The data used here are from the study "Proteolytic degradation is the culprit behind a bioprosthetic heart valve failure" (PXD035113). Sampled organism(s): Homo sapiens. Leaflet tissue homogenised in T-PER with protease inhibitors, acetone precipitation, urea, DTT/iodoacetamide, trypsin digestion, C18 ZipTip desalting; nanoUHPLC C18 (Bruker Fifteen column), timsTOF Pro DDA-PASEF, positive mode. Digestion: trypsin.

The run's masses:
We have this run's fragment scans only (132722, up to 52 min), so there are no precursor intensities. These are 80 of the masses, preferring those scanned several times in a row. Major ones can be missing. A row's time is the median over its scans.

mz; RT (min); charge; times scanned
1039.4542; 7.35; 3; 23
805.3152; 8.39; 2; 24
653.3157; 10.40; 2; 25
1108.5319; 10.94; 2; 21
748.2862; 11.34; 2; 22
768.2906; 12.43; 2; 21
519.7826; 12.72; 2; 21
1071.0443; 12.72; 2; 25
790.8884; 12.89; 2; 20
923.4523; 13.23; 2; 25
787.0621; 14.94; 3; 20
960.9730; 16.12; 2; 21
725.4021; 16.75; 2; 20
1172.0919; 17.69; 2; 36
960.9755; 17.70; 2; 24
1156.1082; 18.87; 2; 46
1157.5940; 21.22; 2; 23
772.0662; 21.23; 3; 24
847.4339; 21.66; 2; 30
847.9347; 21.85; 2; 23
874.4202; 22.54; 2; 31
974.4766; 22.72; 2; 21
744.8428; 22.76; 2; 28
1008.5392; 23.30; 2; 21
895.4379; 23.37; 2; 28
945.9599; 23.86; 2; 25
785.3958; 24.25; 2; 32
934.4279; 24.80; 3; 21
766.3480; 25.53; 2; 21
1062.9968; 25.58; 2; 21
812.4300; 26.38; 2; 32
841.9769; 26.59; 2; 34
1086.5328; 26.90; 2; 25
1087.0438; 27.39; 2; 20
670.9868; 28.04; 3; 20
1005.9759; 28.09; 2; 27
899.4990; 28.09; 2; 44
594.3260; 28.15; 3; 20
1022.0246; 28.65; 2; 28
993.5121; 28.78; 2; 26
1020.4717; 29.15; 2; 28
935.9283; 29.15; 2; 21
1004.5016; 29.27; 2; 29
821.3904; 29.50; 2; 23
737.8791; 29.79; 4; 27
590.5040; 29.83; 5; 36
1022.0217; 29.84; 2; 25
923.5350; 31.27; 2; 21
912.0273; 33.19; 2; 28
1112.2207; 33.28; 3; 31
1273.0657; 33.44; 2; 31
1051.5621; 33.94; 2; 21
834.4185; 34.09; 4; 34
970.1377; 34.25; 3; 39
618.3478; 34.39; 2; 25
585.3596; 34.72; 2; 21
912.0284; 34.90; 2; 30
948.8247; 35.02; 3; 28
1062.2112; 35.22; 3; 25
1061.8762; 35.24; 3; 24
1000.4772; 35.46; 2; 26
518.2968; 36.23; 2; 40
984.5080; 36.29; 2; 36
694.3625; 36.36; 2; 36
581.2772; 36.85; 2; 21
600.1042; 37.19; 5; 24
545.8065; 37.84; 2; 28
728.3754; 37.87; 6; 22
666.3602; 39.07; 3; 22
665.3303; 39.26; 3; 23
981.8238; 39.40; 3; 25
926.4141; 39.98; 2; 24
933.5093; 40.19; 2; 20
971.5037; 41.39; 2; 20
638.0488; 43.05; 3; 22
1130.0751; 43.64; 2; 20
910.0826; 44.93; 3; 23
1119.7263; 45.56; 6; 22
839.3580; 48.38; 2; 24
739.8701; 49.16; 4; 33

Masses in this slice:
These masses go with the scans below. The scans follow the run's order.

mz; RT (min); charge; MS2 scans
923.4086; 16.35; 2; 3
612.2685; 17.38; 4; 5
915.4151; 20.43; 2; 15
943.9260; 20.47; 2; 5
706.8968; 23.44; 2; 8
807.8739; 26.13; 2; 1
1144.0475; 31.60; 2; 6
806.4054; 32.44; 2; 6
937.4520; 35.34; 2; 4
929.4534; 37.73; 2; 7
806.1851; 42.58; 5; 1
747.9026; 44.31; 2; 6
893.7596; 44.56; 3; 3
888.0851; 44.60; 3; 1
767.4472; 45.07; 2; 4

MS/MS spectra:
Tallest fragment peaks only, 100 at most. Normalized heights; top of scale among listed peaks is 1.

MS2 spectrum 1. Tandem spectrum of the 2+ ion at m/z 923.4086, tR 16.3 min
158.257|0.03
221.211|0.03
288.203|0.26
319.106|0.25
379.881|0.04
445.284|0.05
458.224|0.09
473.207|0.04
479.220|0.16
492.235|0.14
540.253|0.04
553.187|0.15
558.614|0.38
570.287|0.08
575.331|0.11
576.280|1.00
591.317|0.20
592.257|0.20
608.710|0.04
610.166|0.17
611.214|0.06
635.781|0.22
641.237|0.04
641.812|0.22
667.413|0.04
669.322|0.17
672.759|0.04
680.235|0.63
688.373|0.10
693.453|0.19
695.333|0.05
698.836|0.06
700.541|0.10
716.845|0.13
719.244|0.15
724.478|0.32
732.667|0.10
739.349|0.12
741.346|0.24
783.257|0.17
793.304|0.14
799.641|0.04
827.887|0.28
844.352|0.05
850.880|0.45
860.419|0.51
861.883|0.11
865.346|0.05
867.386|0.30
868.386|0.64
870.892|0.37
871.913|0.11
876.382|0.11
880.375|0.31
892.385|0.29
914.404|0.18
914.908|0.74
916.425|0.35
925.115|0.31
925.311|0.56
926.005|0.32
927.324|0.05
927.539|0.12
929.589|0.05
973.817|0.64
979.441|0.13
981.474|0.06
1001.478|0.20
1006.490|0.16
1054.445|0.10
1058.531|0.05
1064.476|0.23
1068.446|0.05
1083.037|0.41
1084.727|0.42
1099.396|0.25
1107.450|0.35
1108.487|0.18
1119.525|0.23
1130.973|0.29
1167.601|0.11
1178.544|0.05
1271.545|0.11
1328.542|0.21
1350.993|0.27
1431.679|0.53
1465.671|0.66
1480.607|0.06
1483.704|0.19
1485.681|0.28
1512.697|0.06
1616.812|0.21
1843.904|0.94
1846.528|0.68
ID: TTC(+57.02)W(+15.99)DGKLEYPTC(+57.02)AK
Estimated confidence: 50%
Peak labels: 576.280 [y5]; 914.908 [p-NH3 2+]; 1465.671 [y12-H2O]; 868.386 [y7]; 680.235 [b5]; 635.781 [b10 2+]; 1483.704 [y12]; 914.404 [p-H2O 2+]; 479.220 [y4]; 719.244 [b6-H2O]; 739.349 [y6]; 981.474 [y8]; 865.346 [b7]

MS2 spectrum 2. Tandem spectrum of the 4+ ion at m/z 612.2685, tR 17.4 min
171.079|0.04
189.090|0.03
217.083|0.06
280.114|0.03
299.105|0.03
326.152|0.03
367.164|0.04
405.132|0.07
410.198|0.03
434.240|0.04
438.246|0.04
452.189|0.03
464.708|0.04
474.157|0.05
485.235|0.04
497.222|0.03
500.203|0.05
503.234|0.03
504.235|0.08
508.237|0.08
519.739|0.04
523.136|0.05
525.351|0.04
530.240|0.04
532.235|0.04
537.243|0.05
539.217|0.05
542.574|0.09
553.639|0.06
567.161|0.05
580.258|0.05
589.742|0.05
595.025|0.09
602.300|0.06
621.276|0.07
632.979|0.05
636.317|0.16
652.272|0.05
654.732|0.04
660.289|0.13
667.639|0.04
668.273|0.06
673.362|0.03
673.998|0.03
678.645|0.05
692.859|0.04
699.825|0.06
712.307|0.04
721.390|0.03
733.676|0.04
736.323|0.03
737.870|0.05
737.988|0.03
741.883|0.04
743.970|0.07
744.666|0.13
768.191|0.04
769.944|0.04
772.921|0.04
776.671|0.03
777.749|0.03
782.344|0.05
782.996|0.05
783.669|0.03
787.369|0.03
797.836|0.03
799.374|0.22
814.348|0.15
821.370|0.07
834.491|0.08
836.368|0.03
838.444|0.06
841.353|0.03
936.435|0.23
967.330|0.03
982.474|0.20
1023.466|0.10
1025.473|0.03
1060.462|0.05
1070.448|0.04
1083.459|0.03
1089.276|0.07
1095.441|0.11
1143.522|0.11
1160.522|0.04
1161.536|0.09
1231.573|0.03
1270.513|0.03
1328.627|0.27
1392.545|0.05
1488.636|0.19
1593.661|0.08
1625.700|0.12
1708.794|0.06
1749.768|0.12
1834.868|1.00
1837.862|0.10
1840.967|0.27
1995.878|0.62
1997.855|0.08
ID: TDSFC(+57.02)PLHC(+57.02)PAHSHYSIC(+57.02)TR
Estimated confidence: 99%
Peak labels: 1995.878 [y16]; 1328.627 [y11]; 936.435 [y7]; 799.374 [y6]; 1488.636 [y12]; 636.317 [y5]; 1625.700 [y13]; 1143.522 [y9-NH3]; 1023.466 [y8]; 542.574 [y13 3+]; 508.237 [C(+57.02)PLH internal]; 217.083 [b2]; 782.344 [y19 3+]; 580.258 [y14 3+]; 1160.522 [y9]; 712.307 [b12 2+]; 736.323 [y12-NH3 2+]; 189.090 [a2]; 1231.573 [y10]; 503.234 [y8-H2O 2+]

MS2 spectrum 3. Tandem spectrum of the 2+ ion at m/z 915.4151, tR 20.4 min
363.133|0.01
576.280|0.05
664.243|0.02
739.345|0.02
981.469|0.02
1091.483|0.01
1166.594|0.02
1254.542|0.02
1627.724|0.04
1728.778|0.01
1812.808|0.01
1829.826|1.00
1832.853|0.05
ID: TTC(+57.02)WDGKLEYPTC(+57.02)AK
Estimated confidence: 99%
Peak labels: 1829.826 [p]; 576.280 [y5]; 1627.724 [y13]; 739.345 [y6]; 1254.542 [b10]; 664.243 [b5]; 1166.594 [y10]; 981.469 [y8]; 1728.778 [y14]; 1091.483 [b9]; 363.133 [b3]

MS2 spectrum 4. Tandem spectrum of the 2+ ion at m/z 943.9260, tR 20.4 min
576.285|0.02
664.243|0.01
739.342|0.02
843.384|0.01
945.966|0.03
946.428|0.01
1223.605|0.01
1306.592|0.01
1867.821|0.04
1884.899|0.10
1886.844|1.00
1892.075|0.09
ID: TTC(+57.02)WDGK(+57.02)LEYPTC(+57.02)AK
Estimated confidence: 25%
Alternative assignments: TTC(+57.02)WDGKLE(+57.02)YPTC(+57.02)AK (10%)
Too few site-determining ions to place the modification firmly.
Peak labels for the leading candidate: 1886.844 [p]; 576.285 [y5]; 739.342 [y6]; 1223.605 [y10]; 664.243 [b5]

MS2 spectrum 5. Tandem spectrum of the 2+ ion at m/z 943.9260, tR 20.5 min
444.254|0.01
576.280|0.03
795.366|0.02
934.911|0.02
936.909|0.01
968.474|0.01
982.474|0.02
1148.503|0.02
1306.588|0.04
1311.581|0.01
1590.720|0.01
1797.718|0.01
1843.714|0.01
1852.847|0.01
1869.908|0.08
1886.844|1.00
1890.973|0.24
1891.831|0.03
ID: (+57.02)-TTC(+57.02)WDGKLEYPTC(+57.02)AK
Estimated confidence: 20%
Alternative assignments: TTC(+57.02)WDGK(+57.02)LEYPTC(+57.02)AK (10%)
Too few site-determining ions to place the modification firmly.
Peak labels for the leading candidate: 1886.844 [p]; 576.280 [y5]; 934.911 [p-H2O 2+]; 1148.503 [b9]; 1311.581 [b10]

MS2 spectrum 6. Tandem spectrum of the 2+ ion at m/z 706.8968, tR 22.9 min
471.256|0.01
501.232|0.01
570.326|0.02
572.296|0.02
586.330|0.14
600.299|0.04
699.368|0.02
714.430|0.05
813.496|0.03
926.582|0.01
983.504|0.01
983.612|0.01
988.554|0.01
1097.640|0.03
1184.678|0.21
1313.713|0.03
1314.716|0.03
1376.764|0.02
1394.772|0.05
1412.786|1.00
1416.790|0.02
ID: VESGGGLVKPGGSLR
Estimated confidence: 99%
Peak labels: 1412.786 [p]; 1184.678 [y13]; 586.330 [y6]; 714.430 [y7]; 600.299 [b7]; 1314.716 [y14 13C]; 1097.640 [y12]; 1313.713 [y14]; 813.496 [y8]; 699.368 [b8]; 926.582 [y9]; 983.612 [y10]

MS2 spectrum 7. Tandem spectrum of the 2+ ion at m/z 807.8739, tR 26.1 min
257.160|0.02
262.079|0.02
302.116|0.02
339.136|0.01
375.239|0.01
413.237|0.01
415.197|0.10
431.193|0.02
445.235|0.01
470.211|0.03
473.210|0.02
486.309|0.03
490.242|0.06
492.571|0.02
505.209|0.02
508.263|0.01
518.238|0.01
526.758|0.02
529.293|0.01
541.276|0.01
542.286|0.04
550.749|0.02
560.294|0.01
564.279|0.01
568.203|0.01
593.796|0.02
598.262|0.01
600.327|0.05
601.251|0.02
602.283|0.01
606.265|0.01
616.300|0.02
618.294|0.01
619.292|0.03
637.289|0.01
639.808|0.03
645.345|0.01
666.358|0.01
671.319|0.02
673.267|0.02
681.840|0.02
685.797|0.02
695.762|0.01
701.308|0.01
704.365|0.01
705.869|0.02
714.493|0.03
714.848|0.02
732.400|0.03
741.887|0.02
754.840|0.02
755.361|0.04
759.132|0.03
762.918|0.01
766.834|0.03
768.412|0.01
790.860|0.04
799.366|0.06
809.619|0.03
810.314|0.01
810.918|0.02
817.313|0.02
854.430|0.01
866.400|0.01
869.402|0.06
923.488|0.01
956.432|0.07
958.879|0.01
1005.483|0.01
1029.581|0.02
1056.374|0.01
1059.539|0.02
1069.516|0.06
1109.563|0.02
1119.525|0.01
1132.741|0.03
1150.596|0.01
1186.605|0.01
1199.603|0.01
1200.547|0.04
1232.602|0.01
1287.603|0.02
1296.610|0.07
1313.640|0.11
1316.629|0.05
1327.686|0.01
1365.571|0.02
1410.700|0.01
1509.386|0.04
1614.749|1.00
ID: WDIMISNHQNSNR
Estimated confidence: 99%
Peak labels: 1614.749 [p]; 1313.640 [y11]; 415.197 [b3]; 956.432 [y8]; 1296.610 [y11-NH3]; 1069.516 [y9]; 799.366 [p-NH3 2+]; 869.402 [y7]; 490.242 [y4]; 755.361 [y6]; 1200.547 [y10]; 470.211 [y8-NH3 2+]; 714.848 [y12 2+]; 473.210 [y4-NH3]; 302.116 [b2]; 618.294 [y5]

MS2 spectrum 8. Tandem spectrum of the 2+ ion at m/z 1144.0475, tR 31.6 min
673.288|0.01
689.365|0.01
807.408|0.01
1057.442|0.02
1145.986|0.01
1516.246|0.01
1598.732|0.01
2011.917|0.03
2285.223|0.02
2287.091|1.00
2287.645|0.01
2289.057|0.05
ID: KFHYLPFLPSTEDVYDC(+57.02)R
Estimated confidence: 60%
Peak labels: 2287.091 [p]; 2011.917 [y16]; 1057.442 [y8]; 1598.732 [y13]; 689.365 [b5]

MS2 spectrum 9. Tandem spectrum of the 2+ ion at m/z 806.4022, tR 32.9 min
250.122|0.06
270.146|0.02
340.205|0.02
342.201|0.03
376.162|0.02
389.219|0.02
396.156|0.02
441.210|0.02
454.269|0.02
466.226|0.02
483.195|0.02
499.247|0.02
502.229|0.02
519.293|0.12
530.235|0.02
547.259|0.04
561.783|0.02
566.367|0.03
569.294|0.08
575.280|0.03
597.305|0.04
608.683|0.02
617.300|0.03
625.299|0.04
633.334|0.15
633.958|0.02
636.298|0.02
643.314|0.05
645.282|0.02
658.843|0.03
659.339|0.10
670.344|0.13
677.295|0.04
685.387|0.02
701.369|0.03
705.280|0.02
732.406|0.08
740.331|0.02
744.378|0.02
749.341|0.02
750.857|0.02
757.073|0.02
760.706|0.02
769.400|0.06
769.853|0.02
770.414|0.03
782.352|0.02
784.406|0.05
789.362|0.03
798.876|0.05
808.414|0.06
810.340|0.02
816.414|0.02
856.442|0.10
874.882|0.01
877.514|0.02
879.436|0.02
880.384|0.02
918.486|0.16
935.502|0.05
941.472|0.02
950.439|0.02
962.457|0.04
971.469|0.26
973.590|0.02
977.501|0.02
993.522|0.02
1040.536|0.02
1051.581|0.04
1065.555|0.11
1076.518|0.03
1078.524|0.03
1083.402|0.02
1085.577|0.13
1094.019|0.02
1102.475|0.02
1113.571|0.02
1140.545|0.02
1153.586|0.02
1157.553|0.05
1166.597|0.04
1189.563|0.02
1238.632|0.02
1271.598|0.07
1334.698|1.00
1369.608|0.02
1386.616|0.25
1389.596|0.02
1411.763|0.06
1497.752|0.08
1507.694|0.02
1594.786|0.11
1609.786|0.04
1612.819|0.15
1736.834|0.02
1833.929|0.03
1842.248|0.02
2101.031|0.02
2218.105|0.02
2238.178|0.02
ID: NYPATFWVNPQFK
Estimated confidence: 99%
Peak labels: 1334.698 [y11]; 918.486 [y7]; 633.334 [y5]; 519.293 [y4]; 1065.555 [y8]; 659.339 [y11-NH3 2+]; 1497.752 [y12]; 732.406 [y6]; 250.122 [a2]; 1166.597 [y9]; 677.295 [b6-NH3]; 547.259 [b5]; 962.457 [b8-NH3]; 575.280 [y9-NH3 2+]; 658.843 [y11-H2O 2+]; 530.235 [b5-NH3]; 270.146 [PAT internal]; 880.384 [b7]
Probable co-eluting peptide: LLDNWDSVTSTFSK/2 at m/z 806.90, with 342.201 [b3]; 569.294 [y5]; 670.344 [y6]; 856.442 [y8]; 971.469 [y9]; 1157.553 [y10]; 1271.598 [y11]; 1386.616 [y12]

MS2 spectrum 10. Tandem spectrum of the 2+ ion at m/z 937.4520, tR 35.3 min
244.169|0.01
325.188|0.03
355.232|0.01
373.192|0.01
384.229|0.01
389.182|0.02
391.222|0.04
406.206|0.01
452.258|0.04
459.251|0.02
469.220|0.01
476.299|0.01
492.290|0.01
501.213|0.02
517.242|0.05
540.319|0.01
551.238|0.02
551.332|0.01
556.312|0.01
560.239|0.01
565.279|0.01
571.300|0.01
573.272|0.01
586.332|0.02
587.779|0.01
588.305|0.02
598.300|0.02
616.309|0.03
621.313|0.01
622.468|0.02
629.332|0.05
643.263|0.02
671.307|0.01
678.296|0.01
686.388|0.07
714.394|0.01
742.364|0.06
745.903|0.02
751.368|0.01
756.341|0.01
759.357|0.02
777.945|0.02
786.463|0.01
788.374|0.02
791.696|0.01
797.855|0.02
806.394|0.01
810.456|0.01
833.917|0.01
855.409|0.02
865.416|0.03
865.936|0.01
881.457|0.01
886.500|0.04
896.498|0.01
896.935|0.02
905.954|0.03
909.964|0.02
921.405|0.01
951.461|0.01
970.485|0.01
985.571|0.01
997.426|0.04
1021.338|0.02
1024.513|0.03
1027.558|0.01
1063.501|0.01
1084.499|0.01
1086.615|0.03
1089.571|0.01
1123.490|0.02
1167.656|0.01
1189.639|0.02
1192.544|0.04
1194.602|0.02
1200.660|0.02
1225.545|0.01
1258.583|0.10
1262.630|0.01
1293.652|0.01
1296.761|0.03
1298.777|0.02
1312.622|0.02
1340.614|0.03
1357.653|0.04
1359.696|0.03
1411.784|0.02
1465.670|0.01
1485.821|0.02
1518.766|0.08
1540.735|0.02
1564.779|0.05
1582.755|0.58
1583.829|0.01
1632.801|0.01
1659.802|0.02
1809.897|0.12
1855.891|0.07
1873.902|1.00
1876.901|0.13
ID: SGFPQVSM(+15.99)FFTHTFPK
Estimated confidence: 99%
Peak labels: 1582.755 [y13]; 1258.583 [y10]; 1518.766 [y13-CH4SO]; 1564.779 [y13-H2O]; 517.242 [b5]; 629.332 [y5]; 1357.653 [y11]; 997.426 [b9]; 865.416 [y14 2+]; 1340.614 [y11-NH3]; 616.309 [b6]; 1024.513 [y8]; 389.182 [b4]; 855.409 [b15-H2O 2+]; 598.300 [b6-H2O]; 1465.670 [b13-H2O]; 244.169 [y2]; 492.290 [y4]; 1293.652 [y11-CH4SO]

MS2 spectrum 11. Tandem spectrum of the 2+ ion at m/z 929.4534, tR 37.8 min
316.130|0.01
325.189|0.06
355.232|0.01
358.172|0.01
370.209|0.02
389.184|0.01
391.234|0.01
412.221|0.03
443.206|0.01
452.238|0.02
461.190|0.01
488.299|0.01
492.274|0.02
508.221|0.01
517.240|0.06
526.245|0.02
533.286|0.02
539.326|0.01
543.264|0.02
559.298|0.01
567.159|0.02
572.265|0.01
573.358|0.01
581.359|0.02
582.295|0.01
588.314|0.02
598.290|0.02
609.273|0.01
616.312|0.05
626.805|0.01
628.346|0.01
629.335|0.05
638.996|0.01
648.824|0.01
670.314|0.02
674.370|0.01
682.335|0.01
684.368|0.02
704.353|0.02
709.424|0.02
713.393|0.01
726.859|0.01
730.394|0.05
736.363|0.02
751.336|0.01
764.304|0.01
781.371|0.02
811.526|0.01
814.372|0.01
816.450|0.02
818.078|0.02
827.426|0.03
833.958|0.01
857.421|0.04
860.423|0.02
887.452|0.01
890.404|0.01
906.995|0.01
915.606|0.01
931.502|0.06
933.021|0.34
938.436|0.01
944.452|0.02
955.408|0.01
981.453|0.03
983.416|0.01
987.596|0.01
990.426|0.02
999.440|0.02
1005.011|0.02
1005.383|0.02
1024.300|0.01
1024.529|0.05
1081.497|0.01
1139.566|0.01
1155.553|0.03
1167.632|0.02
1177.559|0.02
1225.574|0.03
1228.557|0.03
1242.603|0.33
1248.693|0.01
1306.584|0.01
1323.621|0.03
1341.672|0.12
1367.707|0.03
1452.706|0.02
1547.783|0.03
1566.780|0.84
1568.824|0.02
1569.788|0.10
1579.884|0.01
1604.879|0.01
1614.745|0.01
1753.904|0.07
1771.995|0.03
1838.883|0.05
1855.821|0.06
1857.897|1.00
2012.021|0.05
Relative to scan 10, this peptide measures about 16.00 Da lighter. Shared peaks include scan 10's b4, b5, b6, y5 and y8. Shifted by that mass, divided by the ion's charge: that scan's y10 to 1242.603, y11 to 1341.672, y13 to 1566.780, y14 2+ to 857.421.
ID: SGFPQVSMFFTHTFPK
Estimated confidence: 99%
Peak labels: 1857.897 [p]; 1566.780 [y13]; 1242.603 [y10]; 1341.672 [y11]; 325.189 [PQV internal]; 517.240 [b5]; 629.335 [y5]; 616.312 [b6]; 1024.529 [y8]; 730.394 [y6]; 857.421 [y14 2+]; 1155.553 [y9]; 1225.574 [y10-NH3]; 412.221 [PQVS internal]; 981.453 [b9]; 588.314 [a6]; 543.264 [PQVSM internal]; 860.423 [y7-NH3]; 1452.706 [y12-NH3]; 598.290 [b6-H2O]; 1614.745 [b14]; 389.184 [b4]; 391.234 [y3]; 726.859 [y12-NH3 2+]

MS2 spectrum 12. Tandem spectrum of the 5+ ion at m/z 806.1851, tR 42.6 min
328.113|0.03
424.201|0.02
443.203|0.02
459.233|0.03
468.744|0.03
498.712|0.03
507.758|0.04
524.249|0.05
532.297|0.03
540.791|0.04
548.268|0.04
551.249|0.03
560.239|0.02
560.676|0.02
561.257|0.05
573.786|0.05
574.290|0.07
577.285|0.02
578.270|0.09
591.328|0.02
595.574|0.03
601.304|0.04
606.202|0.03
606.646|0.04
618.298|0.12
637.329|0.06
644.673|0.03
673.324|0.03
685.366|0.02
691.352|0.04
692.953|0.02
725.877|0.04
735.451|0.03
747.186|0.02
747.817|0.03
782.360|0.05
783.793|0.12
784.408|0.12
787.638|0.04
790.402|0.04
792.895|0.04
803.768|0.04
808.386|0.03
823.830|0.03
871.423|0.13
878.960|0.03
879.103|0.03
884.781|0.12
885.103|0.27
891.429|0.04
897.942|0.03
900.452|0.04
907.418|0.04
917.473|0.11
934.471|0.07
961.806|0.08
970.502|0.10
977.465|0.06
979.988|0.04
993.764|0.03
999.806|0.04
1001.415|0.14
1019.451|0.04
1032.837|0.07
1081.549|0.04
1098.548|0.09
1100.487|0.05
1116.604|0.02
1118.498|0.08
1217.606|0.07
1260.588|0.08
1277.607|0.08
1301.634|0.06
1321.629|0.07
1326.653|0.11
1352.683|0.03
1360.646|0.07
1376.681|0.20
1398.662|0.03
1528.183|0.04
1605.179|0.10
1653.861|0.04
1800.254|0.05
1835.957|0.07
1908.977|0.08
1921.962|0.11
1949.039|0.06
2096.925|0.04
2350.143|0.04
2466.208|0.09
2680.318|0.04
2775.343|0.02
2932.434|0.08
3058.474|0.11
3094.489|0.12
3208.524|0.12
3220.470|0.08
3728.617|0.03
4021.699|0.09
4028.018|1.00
ID: no peptide assigned

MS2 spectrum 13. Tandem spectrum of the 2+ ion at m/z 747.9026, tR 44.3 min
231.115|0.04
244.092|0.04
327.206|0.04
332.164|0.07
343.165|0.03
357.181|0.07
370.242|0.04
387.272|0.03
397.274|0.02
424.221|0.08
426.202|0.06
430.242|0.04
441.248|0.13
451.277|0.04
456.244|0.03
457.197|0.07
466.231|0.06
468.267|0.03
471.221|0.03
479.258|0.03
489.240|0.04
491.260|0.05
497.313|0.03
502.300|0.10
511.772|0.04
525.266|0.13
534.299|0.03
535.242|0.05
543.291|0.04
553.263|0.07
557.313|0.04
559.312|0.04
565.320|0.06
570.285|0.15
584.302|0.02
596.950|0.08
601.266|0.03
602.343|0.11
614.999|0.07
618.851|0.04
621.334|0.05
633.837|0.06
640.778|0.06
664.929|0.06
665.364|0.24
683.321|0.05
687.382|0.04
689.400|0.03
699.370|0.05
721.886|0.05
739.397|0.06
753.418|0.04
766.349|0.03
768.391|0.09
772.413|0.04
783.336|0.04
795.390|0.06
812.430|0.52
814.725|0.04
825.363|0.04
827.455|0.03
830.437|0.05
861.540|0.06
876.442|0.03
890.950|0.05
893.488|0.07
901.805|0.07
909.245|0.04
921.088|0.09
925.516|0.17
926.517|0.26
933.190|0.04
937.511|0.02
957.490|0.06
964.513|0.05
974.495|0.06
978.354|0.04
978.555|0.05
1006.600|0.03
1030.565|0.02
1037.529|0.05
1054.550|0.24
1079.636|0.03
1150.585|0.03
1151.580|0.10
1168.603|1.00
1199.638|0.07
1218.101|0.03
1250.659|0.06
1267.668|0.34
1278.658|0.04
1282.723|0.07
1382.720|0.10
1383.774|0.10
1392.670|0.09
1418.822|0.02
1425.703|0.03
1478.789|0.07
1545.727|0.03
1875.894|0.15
ID: INVNEIFYDLVR
Estimated confidence: 99%
Peak labels: 1168.603 [y9]; 812.430 [y6]; 1267.668 [y10]; 665.364 [y5]; 1054.550 [y8]; 925.516 [y7]; 570.285 [b5]; 441.248 [b4]; 1151.580 [y9-NH3]; 502.300 [y4]; 424.221 [b4-NH3]; 553.263 [b5-NH3]; 739.397 [p-NH3 2+]; 1250.659 [y10-NH3]; 830.437 [b7]; 1037.529 [y8-NH3]; 370.242 [y3-NH3]; 327.206 [b3]; 244.092 [NE internal]; 1150.585 [y9-H2O]; 387.272 [y3]; 456.244 [VNEI internal]

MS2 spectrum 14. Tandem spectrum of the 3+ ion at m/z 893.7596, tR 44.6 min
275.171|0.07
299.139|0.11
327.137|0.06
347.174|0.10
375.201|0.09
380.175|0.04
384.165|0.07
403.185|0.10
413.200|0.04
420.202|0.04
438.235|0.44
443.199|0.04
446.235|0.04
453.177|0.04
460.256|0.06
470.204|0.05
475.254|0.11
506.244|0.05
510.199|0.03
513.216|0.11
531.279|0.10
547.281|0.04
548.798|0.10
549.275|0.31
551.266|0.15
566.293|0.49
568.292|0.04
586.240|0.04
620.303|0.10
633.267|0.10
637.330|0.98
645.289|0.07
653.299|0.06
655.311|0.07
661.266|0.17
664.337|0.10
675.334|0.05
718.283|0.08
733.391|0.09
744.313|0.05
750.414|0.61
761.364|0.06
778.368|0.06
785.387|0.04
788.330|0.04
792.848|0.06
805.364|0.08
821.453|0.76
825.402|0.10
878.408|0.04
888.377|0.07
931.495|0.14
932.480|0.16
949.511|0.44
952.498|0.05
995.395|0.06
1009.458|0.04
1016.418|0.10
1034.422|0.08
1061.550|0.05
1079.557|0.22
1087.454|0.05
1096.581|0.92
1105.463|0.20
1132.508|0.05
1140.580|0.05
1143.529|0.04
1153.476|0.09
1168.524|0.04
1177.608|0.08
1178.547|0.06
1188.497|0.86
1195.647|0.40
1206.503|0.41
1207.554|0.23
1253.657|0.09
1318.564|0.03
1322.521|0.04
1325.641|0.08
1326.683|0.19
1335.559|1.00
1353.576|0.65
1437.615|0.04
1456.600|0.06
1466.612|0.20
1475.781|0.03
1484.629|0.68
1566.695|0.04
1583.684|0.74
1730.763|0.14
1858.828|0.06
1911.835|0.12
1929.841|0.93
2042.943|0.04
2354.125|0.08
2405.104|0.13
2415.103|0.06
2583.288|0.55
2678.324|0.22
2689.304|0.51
ID: YYGGGYGSTQATFMVFQALAQYQK
Estimated confidence: 99%
Peak labels: 1335.559 [b13-H2O]; 637.330 [y5]; 1929.841 [b18]; 1096.581 [y9]; 1188.497 [b12-H2O]; 821.453 [y7]; 1583.684 [b15]; 1484.629 [b14]; 1353.576 [b13]; 750.414 [y6]; 566.293 [y4]; 949.511 [y8]; 438.235 [y3]; 1206.503 [b12]; 1195.647 [y10]; 549.275 [y4-NH3]; 1079.557 [y9-NH3]; 1105.463 [b11]; 1466.612 [b14-H2O]; 1326.683 [y11]; 661.266 [b6]; 932.480 [y8-NH3]; 1730.763 [b16]; 2405.104 [b22]; 1911.835 [b18-H2O]; 475.254 [y8 2+]; 299.139 [a2]; 1016.418 [b10-H2O]; 633.267 [a6]; 347.174 [FQA internal]; 620.303 [y5-NH3]; 548.798 [y9 2+]; 733.391 [y6-NH3]; 375.201 [VFQ internal]; 1034.422 [b10]; 718.283 [b7]; 275.171 [y2]; 460.256 [FQAL internal]; 327.137 [b2]; 1858.828 [b17]; 506.244 [MVFQ internal]; 1087.454 [b11-H2O]; 2042.943 [b19]

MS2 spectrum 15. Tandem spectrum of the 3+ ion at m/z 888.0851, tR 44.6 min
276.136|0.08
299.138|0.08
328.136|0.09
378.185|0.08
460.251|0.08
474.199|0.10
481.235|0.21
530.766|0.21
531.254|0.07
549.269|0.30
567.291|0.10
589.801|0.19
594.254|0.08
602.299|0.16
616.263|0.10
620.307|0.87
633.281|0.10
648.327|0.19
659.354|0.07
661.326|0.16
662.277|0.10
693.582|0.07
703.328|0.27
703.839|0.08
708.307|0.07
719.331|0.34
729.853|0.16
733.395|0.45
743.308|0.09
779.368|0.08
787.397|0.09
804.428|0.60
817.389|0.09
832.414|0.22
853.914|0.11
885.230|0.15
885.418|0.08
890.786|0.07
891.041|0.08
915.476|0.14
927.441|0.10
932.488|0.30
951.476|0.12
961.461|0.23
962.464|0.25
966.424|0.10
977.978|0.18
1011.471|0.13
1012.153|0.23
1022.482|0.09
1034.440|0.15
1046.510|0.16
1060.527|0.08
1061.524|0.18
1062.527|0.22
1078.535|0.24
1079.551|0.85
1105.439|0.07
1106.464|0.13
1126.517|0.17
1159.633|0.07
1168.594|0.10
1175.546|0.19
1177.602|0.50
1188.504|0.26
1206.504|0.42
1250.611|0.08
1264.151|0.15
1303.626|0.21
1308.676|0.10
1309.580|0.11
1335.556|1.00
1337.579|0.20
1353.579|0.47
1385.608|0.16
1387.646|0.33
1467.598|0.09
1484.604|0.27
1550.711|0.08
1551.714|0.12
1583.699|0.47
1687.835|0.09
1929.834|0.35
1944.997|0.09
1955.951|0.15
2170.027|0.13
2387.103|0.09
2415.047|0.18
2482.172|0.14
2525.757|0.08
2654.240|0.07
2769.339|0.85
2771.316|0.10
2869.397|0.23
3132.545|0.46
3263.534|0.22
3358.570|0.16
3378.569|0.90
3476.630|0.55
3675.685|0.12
ID: YYGGGYGSTQATFMVFQALAQYQ(-17.03)K
Estimated confidence: 20%
Alternative assignments: YYGGGYGSTQATFMVFQALAQ(-17.03)YQK (20%)
Too few site-determining ions to place the modification firmly.
Peak labels for the leading candidate: 1335.556 [b13-H2O]; 620.307 [y5]; 1079.551 [y9]; 804.428 [y7]; 1583.699 [b15]; 1353.579 [b13]; 733.395 [y6]; 1206.504 [b12]; 1929.834 [b18]; 932.488 [y8]; 549.269 [y4]; 1484.604 [b14]; 1188.504 [b12-H2O]; 1062.527 [y9-NH3]; 1034.440 [b10]; 2482.172 [y23-NH3]; 474.199 [AQYQ(-17.03) internal]; 1467.598 [b14-NH3]; 787.397 [y7-NH3]; 2387.103 [b22-H2O]; 299.138 [a2]; 378.185 [FMV internal]; 1105.439 [b11]; 531.254 [y4-H2O]

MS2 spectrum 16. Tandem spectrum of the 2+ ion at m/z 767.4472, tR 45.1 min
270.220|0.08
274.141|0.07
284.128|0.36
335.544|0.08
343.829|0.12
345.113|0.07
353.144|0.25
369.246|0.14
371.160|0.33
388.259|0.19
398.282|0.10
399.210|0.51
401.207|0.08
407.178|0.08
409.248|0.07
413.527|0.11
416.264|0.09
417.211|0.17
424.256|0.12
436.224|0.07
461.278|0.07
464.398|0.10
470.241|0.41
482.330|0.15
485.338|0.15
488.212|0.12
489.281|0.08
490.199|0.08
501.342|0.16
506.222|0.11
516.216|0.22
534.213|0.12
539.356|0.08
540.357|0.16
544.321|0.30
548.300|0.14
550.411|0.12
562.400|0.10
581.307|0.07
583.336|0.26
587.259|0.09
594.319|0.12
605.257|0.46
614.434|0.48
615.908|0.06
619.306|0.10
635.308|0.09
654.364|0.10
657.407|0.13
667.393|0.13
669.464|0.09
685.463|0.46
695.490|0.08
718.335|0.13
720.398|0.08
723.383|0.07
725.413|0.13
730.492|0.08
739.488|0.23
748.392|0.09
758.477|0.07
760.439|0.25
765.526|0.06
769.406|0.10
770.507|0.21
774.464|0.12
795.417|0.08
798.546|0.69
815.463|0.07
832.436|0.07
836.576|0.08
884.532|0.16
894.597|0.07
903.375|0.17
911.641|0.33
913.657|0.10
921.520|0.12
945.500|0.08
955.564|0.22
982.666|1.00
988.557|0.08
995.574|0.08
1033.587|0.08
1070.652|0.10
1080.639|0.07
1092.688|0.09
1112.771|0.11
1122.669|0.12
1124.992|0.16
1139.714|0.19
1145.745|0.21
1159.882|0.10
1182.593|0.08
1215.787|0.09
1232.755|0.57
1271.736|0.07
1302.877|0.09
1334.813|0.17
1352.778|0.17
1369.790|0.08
ID: EATSYALLALLQLK
Estimated confidence: 99%
Peak labels: 982.666 [y9]; 798.546 [y7]; 1232.755 [y11]; 614.434 [y5]; 605.257 [b6-H2O]; 685.463 [y6]; 284.128 [b3-H2O]; 371.160 [b4-H2O]; 911.641 [y8]; 1145.745 [y10]; 388.259 [y3]; 501.342 [y4]; 718.335 [b7-H2O]; 534.213 [b5-H2O]; 1369.790 [b13-H2O]; 461.278 [YALL internal]; 894.597 [y8-NH3]; 274.141 [a3]

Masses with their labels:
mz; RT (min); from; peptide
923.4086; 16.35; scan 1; TTC(+57.02)W(+15.99)DGKLEYPTC(+57.02)AK (only a guess)
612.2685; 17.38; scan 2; TDSFC(+57.02)PLHC(+57.02)PAHSHYSIC(+57.02)TR
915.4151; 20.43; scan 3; TTC(+57.02)WDGKLEYPTC(+57.02)AK
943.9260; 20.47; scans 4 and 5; TTC(+57.02)WDGK(+57.02)LEYPTC(+57.02)AK (only a guess)
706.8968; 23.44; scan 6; VESGGGLVKPGGSLR
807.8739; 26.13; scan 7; WDIMISNHQNSNR
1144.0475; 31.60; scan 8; KFHYLPFLPSTEDVYDC(+57.02)R (uncertain)
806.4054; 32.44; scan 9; NYPATFWVNPQFK
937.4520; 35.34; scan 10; SGFPQVSM(+15.99)FFTHTFPK
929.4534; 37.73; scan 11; SGFPQVSMFFTHTFPK
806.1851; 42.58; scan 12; unknown
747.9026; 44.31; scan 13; INVNEIFYDLVR
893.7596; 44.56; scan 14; YYGGGYGSTQATFMVFQALAQYQK
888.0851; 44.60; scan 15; YYGGGYGSTQATFMVFQALAQYQ(-17.03)K (only a guess)
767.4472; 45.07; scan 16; EATSYALLALLQLK